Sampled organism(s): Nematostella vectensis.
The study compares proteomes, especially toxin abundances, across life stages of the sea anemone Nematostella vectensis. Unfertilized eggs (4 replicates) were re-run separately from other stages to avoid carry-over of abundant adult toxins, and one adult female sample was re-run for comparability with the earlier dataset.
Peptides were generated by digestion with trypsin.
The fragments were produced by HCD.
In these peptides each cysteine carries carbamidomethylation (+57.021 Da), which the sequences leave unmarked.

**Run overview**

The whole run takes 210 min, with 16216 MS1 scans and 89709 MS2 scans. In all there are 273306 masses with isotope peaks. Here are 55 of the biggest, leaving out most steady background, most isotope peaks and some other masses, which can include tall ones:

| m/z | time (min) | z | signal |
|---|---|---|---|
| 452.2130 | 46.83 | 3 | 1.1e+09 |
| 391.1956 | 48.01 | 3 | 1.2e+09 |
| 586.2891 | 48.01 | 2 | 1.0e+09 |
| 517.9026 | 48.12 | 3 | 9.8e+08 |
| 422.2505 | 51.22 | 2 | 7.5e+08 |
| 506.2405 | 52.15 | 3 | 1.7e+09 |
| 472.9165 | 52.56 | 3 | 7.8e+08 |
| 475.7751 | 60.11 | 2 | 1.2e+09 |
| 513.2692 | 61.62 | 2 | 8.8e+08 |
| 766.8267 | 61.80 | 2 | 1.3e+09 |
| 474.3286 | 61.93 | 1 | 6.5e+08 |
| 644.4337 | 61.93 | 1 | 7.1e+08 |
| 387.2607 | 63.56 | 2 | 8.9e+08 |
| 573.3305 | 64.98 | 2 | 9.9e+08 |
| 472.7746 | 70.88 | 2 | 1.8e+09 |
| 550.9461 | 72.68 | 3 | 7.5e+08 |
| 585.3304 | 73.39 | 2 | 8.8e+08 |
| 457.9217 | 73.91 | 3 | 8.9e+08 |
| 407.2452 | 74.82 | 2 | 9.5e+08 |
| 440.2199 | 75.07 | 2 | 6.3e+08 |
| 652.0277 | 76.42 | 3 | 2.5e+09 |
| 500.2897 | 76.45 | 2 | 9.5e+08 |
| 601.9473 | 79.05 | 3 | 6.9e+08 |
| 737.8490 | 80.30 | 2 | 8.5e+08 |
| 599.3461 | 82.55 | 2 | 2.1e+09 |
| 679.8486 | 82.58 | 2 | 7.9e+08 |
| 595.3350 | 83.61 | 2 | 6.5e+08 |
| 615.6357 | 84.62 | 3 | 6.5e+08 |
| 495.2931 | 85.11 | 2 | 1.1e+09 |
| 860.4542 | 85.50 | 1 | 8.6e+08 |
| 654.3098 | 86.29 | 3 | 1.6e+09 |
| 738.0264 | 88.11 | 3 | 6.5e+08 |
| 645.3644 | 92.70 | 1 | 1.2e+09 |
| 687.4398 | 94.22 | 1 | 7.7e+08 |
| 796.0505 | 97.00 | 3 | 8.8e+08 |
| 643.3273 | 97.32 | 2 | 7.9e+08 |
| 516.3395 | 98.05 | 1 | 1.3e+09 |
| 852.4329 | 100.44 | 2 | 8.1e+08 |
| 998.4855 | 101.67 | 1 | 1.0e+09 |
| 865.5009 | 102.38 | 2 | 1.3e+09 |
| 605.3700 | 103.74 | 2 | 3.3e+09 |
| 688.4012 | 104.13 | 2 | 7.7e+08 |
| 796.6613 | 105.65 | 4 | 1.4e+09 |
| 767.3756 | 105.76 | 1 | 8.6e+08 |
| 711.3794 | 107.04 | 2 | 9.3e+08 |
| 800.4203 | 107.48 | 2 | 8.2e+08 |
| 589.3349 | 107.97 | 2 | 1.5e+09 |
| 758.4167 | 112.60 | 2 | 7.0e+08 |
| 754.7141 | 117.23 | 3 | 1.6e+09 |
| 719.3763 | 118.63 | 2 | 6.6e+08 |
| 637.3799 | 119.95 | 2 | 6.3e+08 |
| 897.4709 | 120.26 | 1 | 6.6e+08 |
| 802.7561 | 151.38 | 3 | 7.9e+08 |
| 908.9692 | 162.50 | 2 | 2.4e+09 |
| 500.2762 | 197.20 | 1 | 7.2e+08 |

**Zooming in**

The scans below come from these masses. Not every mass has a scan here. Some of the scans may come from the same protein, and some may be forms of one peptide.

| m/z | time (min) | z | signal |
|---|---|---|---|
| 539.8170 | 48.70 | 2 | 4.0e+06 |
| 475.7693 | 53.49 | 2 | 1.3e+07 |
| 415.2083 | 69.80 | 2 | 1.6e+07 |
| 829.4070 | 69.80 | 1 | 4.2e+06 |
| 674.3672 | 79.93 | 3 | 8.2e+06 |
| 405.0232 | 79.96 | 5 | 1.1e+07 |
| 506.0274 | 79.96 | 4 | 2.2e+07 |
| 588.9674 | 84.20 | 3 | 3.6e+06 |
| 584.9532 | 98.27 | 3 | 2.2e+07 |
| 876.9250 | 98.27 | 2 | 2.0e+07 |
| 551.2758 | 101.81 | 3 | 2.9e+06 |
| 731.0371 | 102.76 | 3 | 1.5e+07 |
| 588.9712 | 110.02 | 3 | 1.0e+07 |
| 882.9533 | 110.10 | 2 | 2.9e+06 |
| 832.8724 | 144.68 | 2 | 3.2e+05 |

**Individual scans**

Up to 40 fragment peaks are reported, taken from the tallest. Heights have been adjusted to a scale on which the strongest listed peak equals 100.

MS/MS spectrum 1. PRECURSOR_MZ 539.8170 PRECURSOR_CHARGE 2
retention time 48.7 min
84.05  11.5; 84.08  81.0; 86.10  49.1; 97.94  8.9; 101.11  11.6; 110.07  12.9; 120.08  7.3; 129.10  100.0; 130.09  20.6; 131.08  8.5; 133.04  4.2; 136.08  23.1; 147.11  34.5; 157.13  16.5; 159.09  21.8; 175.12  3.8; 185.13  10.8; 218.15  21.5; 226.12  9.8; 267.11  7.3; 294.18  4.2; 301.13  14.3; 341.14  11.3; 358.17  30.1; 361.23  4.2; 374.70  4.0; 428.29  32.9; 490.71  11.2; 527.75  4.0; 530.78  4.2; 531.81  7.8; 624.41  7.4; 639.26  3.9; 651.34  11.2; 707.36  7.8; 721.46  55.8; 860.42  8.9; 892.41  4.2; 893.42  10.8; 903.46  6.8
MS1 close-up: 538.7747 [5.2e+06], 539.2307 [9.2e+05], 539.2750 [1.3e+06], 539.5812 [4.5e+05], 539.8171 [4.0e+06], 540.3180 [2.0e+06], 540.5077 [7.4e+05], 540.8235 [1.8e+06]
Peak identities:
y(1) +K	147.11
y(2) +A	218.15
y(4) +PL	428.29
y(6) +PV	624.41
y(7) +P	721.46
y(7)(2+)	361.23
b(3) +KND	358.17
b(6) +PPV	651.34
b(7)(2+) +P	374.70
y(1)-H2O	129.10
y(1)-NH3	130.09
b(2)-NH3	226.12
b(3)-NH3	341.14
a(1)	101.11
internal LA-CO	157.13
internal LA	185.13
internal PPV	294.18
immonium K-NH3	84.08
immonium L/I	86.10
Potential peptides: {"KNDPPVPLAK": "99%"}

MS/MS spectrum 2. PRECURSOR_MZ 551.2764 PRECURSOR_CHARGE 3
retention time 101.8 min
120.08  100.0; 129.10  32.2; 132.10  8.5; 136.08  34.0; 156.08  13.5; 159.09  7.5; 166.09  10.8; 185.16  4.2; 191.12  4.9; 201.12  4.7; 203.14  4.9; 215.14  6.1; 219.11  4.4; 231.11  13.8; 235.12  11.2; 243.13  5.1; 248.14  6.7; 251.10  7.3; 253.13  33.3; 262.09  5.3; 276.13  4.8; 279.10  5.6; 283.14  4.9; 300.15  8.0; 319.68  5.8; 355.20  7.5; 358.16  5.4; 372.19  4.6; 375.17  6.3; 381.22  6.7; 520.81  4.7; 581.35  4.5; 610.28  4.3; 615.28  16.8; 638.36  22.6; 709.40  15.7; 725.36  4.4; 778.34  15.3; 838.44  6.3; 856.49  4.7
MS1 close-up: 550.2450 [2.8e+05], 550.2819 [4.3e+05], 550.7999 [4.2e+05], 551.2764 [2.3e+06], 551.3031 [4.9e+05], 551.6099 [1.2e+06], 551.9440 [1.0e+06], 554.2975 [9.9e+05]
Peak identities:
y(1) +H	156.08
y(2) +P	253.13
y(3) +K	381.22
y(3)(2+)	191.12
y(6) +GSL	638.36
y(6)(2+)	319.68
y(7) +A	709.40
y(7)(2+)	355.20
b(2) +QF	276.13
y(2)-H2O	235.12
b(3)-NH3	372.19
b(5)-H2O	615.28
b(6)-H2O	778.34
a(2)	248.14
internal SL	201.12
internal LE-CO	215.14
internal FA	219.11
internal LE	243.13
internal DY-CO	251.10
internal DY	279.10
internal LED	358.16
immonium F	120.08
immonium Y	136.08
Potential peptides: {"QFLEDYFAGSLKPH": "99%"}

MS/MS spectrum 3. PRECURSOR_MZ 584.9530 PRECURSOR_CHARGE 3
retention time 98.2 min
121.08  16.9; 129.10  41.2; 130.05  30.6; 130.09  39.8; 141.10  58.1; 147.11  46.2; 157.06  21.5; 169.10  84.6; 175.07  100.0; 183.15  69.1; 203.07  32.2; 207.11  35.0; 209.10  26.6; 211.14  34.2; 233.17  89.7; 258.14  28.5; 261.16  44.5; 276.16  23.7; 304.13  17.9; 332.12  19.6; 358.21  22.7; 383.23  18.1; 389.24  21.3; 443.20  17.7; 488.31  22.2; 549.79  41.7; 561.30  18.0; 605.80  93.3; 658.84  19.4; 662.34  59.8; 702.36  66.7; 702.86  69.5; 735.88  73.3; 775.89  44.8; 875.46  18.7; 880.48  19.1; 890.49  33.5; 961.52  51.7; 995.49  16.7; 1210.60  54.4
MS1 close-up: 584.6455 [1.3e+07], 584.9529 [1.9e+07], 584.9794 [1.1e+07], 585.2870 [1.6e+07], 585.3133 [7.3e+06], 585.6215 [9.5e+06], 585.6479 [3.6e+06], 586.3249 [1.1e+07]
Peak identities:
y(1) +K	147.11
y(2) +E	276.16
y(3) +L	389.24
y(4) +V	488.31
y(8)	890.49
y(9) +A	961.52
y(10)(2+) +H	549.79
y(12)(2+) +FA	658.84
y(13)(2+) +S	702.36
y(14)(2+) +F	775.89
b(2) +DS	203.07
y(1)-H2O	129.10
y(1)-NH3	130.09
y(2)-H2O	258.14
b(3)-H2O	332.12
a(2)	175.07
internal SFAH	443.20
y(13)(2+) isotope	702.86
Potential peptides: {"DSFSFAHASVTDVLEK": "99%"}

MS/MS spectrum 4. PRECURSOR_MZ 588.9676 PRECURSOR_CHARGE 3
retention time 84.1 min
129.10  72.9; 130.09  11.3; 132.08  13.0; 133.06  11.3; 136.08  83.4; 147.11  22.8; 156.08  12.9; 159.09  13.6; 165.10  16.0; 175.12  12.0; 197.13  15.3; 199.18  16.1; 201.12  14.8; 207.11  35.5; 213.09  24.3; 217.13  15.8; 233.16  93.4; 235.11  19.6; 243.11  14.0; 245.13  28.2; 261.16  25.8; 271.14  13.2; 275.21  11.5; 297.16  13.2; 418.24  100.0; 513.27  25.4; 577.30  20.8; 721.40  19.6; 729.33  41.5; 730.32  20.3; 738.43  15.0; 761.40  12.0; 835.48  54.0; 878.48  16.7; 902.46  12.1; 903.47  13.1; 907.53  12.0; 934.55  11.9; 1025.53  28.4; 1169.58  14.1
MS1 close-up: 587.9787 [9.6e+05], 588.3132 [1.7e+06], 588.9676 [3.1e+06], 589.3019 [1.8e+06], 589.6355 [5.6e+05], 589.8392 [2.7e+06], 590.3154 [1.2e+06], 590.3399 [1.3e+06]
Peak identities:
y(1) +K	147.11
y(2) +K	275.21
y(8)	1025.53
y(8)(2+)	513.27
y(10) +GS	1169.58
b(2) +FI	261.16
y(1)-H2O	129.10
y(1)-NH3	130.09
a(2)	233.16
immonium Y	136.08
Potential peptides: {"FIAYTGSPDDFYIKK": "90%"}

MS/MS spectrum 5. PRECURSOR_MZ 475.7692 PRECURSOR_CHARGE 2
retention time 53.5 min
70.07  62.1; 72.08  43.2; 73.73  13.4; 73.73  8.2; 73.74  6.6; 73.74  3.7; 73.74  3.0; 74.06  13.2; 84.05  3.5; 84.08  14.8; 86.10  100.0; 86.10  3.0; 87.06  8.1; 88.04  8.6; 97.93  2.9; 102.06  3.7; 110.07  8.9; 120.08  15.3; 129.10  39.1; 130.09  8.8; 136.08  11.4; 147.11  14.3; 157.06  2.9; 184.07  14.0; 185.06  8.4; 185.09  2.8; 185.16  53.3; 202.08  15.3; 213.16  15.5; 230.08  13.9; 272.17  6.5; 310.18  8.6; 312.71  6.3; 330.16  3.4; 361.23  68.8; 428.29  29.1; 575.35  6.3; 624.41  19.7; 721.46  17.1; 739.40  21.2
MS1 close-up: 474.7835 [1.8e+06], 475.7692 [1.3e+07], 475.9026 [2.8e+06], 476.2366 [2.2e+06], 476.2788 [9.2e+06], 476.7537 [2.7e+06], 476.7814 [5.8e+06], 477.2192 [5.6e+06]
Against scan 1, this peptide measures about 128.10 Da lighter. The peaks in common include that scan's y(1), y(4), y(6), y(7) and y(7)(2+). Shifted by that mass: that scan's b(3) to 230.08 (b(2) here).
Peak identities:
y(1) +K	147.11
y(4) +PLA	428.29
y(6) +PV	624.41
y(6)(2+)	312.71
y(7) +P	721.46
y(7)(2+)	361.23
b(2) +ND	230.08
y(1)-H2O	129.10
y(1)-NH3	130.09
a(1)	87.06
a(2)	202.08
internal PPVPLA	575.35
immonium P	70.07
immonium V	72.08
immonium K-NH3	84.08
immonium L/I	86.10
immonium D	88.04
Potential peptides: {"NDPPVPLAK": "95%"}

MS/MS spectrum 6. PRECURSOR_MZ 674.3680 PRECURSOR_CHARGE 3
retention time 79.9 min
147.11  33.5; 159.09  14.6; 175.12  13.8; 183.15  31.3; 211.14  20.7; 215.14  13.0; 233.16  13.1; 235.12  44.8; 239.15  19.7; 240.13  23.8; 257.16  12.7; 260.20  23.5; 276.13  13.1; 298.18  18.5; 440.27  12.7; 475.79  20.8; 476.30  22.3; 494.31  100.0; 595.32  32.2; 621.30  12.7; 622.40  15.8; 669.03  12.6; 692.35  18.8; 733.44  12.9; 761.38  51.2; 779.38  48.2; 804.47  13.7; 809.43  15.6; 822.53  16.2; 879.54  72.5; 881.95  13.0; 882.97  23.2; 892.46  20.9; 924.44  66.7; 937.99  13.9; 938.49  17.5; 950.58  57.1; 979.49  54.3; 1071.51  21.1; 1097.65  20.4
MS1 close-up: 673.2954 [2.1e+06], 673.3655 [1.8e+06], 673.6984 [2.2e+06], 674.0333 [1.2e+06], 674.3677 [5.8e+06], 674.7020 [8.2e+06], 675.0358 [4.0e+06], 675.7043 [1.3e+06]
Peak identities:
y(1) +K	147.11
y(2) +I	260.20
y(4) +PH	494.31
y(5) +K	622.40
y(8) +GSL	879.54
y(8)(2+)	440.27
y(9) +A	950.58
y(9)(2+)	475.79
y(10) +F	1097.65
y(14)(2+)	809.43
y(15)(2+) +F	882.97
b(2) +KQ	257.16
b(6)	761.38
b(7) +Y	924.44
b(8) +F	1071.51
b(16)(2+)	937.99
y(4)-H2O	476.30
y(16)-NH3(2+)	938.49
b(2)-H2O	239.15
b(2)-NH3	240.13
internal PH	235.12
internal QF	276.13
Potential peptides: {"KQFLEDYFAGSLKPHIK": "99%"}

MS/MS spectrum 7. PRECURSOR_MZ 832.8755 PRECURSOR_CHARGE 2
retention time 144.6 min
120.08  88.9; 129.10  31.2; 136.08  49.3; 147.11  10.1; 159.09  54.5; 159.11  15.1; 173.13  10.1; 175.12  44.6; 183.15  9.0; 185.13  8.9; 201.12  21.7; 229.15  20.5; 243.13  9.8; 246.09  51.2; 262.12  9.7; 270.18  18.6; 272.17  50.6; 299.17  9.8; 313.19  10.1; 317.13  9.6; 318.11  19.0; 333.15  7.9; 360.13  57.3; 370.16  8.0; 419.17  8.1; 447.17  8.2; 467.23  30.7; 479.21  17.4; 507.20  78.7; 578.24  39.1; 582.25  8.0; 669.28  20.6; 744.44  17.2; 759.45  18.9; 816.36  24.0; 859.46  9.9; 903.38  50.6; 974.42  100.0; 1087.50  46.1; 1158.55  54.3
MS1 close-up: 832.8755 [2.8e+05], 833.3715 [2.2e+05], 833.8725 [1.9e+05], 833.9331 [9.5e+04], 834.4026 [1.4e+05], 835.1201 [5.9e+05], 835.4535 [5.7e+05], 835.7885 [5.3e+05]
Peak identities:
y(1) +R	175.12
y(3) +YE	467.23
y(4) +D	582.25
y(5) +S	669.28
y(6) +F	816.36
y(7) +S	903.38
y(8) +A	974.42
y(9) +I	1087.50
y(10) +A	1158.55
b(2) +(+43.01)-AM	246.09
b(3) +N	360.13
b(4) +F	507.20
b(5) +A	578.24
a(4)	479.21
internal AI	185.13
internal NF	262.12
internal NFA	333.15
immonium F	120.08
immonium Y	136.08
Potential peptides: {"(+43.01)-AMNFAIASFSDYER": "90%"}

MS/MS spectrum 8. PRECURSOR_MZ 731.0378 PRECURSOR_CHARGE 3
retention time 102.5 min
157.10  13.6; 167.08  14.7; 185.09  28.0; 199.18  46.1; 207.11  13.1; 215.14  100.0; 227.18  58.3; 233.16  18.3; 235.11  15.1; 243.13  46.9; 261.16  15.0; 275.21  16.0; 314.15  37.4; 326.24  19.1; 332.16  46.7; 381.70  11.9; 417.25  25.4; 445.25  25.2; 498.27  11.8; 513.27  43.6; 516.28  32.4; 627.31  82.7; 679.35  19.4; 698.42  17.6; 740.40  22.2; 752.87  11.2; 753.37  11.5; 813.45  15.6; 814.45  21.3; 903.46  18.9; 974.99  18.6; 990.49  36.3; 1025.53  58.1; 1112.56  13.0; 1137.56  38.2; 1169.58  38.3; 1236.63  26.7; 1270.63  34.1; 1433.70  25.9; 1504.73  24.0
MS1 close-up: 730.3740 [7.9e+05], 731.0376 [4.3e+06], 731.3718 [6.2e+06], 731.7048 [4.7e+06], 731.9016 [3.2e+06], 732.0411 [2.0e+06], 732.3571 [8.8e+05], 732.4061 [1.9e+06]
Relative to scan 4, this peptide measures about 426.21 Da heavier. Shared peaks include scan 4's y(2), y(8), y(8)(2+) and y(10).
Peak identities:
y(2) +KK	275.21
y(5) +FYI	698.42
y(6) +D	813.45
y(8) +PD	1025.53
y(8)(2+)	513.27
y(9) +S	1112.56
y(10) +G	1169.58
y(11) +T	1270.63
y(12) +Y	1433.70
y(13) +A	1504.73
y(13)(2+)	752.87
y(17)(2+)	974.99
b(2) +LE	243.13
y(11)-NH3(2+)	627.31
b(7)-H2O	740.40
b(8)-H2O	903.46
a(2)	215.14
internal PS-CO	157.10
internal PS-H2O	167.08
internal PS	185.09
internal SF-CO	207.11
internal FI-CO	233.16
internal SF	235.11
internal FI	261.16
internal PSF-H2O	314.15
internal PSF	332.16
internal PSFI	445.25
internal PSFIA	516.28
internal PSFIAY	679.35
y(13)(2+) isotope	753.37
Potential peptides: {"LEPSFIAYTGSPDDFYIKK": "99%"}

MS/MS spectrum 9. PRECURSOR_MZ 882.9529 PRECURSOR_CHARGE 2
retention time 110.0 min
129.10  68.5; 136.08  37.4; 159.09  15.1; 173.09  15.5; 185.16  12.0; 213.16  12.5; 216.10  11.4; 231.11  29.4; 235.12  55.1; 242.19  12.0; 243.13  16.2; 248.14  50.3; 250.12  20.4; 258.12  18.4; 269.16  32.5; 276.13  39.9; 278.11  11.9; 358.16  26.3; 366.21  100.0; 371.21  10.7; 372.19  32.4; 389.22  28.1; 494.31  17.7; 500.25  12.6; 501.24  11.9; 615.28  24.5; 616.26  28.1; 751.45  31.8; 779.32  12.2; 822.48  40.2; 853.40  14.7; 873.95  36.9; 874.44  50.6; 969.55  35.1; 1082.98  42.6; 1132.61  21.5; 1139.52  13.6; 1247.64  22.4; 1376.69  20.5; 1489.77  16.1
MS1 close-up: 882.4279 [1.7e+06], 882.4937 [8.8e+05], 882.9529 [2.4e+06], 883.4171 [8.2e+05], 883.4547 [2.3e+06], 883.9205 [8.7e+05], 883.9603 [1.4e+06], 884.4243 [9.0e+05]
Against scan 2, the neutral mass is about 113.08 Da heavier. The peaks in common include scan 2's b(2). Moved by the same mass: scan 2's y(1) to 269.16 (y(2) here), y(2) to 366.21 (y(3) here), y(3) to 494.31 (y(4) here), y(6) to 751.45 (y(7) here), y(7) to 822.48 (y(8) here).
Peak identities:
y(2) +HI	269.16
y(3) +P	366.21
y(4) +K	494.31
y(7) +GSL	751.45
y(8) +A	822.48
y(9) +F	969.55
y(10) +Y	1132.61
y(11) +D	1247.64
y(12) +E	1376.69
y(13) +L	1489.77
b(2) +QF	276.13
b(3) +L	389.22
b(2)-H2O	258.12
b(3)-H2O	371.21
b(3)-NH3	372.19
b(4)-H2O	500.25
b(4)-NH3	501.24
b(5)-H2O	615.28
b(5)-NH3	616.26
b(6)-NH3	779.32
a(2)	248.14
precursor-H2O(2+)	873.95
precursor-NH3(2+)	874.44
internal PH	235.12
internal LK	242.19
internal LE	243.13
internal LED	358.16
immonium Y	136.08
Potential peptides: {"QFLEDYFAGSLKPHI": "99%"}

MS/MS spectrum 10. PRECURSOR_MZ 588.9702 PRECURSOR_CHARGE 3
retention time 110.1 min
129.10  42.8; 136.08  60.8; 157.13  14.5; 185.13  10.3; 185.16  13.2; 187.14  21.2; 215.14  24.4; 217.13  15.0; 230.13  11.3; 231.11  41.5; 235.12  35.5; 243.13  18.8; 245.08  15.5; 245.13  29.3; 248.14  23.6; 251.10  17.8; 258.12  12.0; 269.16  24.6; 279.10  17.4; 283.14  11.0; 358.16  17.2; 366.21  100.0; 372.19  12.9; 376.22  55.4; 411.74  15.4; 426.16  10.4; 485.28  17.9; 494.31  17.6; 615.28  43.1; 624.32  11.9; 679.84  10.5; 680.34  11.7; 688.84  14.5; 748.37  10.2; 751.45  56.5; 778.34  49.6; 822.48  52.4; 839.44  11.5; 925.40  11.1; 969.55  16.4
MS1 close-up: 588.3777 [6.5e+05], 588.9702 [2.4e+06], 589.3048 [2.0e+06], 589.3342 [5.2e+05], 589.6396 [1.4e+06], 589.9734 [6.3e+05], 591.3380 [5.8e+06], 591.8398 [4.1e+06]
Same neutral mass as scan 9, in a different charge state and at about the same time. The peaks in common include that scan's y(2), y(3), y(4), y(7), y(8) and y(9).
Peak identities:
y(2) +HI	269.16
y(3) +P	366.21
y(4) +K	494.31
y(7) +GSL	751.45
y(7)(2+)	376.22
y(8) +A	822.48
y(8)(2+)	411.74
y(9) +F	969.55
y(9)(2+)	485.28
y(11)(2+) +DY	624.32
y(12)(2+) +E	688.84
y(12)-H2O(2+)	679.84
b(2)-H2O	258.12
b(3)-NH3	372.19
b(5)-H2O	615.28
b(6)-H2O	778.34
b(7)-H2O	925.40
a(2)	248.14
internal LE-CO	215.14
internal PH	235.12
internal LE	243.13
internal ED	245.08
internal DY-CO	251.10
internal DY	279.10
internal LED	358.16
internal DYF	426.16
immonium Y	136.08
y(12)-H2O(2+) isotope	680.34
Potential peptides: {"QFLEDYFAGSLKPHI": "99%"}

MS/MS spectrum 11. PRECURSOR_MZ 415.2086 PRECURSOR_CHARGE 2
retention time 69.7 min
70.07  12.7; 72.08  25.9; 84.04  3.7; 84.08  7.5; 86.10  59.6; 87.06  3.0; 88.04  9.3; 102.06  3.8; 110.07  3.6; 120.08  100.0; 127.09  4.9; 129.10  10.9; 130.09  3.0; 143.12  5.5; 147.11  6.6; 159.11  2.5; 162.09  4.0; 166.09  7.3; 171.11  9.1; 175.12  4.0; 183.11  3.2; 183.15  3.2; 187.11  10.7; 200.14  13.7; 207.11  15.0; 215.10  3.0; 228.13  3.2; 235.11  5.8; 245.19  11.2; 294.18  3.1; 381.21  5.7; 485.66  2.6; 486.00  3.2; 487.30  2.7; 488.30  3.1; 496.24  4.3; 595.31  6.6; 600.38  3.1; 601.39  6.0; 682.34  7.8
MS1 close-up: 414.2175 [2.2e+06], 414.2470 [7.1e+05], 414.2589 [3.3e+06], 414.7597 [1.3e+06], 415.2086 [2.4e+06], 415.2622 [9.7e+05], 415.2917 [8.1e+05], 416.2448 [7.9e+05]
Peak identities:
y(1) +K	147.11
y(2) +F	294.18
y(3) +S	381.21
y(4) +D	496.24
y(5) +V	595.31
y(6) +S	682.34
b(2) +FS	235.11
y(1)-H2O	129.10
y(1)-NH3	130.09
a(2)	207.11
internal SV-CO	159.11
internal SV	187.11
internal VD	215.10
immonium V	72.08
immonium K-NH3	84.08
immonium D	88.04
immonium F	120.08
Potential peptides: {"FSVDSFK": "95%"}

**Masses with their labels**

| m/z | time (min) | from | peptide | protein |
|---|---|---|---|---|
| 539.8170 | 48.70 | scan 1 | KNDPPVPLAK | Protein disulfide-isomerase (A7SXD7) |
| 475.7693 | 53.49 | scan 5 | NDPPVPLAK | Protein disulfide-isomerase (A7SXD7) |
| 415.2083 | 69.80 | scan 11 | FSVDSFK | Protein disulfide-isomerase (A7SXD7) |
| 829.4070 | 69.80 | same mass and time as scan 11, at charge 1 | FSVDSFK | Protein disulfide-isomerase (A7SXD7) |
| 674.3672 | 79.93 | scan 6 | KQFLEDYFAGSLKPHIK | Protein disulfide-isomerase (A7SXD7) |
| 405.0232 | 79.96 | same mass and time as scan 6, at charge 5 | KQFLEDYFAGSLKPHIK | Protein disulfide-isomerase (A7SXD7) |
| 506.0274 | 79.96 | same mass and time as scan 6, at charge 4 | KQFLEDYFAGSLKPHIK | Protein disulfide-isomerase (A7SXD7) |
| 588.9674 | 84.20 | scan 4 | FIAYTGSPDDFYIKK | Protein disulfide-isomerase (A7SXD7) |
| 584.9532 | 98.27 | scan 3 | DSFSFAHASVTDVLEK | Protein disulfide-isomerase (A7SXD7) |
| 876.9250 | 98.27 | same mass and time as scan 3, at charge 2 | DSFSFAHASVTDVLEK | Protein disulfide-isomerase (A7SXD7) |
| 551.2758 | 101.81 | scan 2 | QFLEDYFAGSLKPH | Protein disulfide-isomerase (A7SXD7) |
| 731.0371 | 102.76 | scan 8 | LEPSFIAYTGSPDDFYIKK | Protein disulfide-isomerase (A7SXD7) |
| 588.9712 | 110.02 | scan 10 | QFLEDYFAGSLKPHI | Protein disulfide-isomerase (A7SXD7) |
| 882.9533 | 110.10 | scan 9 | QFLEDYFAGSLKPHI | Protein disulfide-isomerase (A7SXD7) |
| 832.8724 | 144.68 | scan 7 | (+43.01)-AMNFAIASFSDYER | Protein disulfide-isomerase (A7SXD7) |

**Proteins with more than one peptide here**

- Scans 1, 2, 3, 4, 5, 6, 7, 8, 9, 10 and 11: 10 peptides of Protein disulfide-isomerase (NEMVEDRAFT_v1g218982, A7SXD7). These scans cover residues 66-75, 174-189, 208-226, 285-298 and 329-351 of its 487 residues.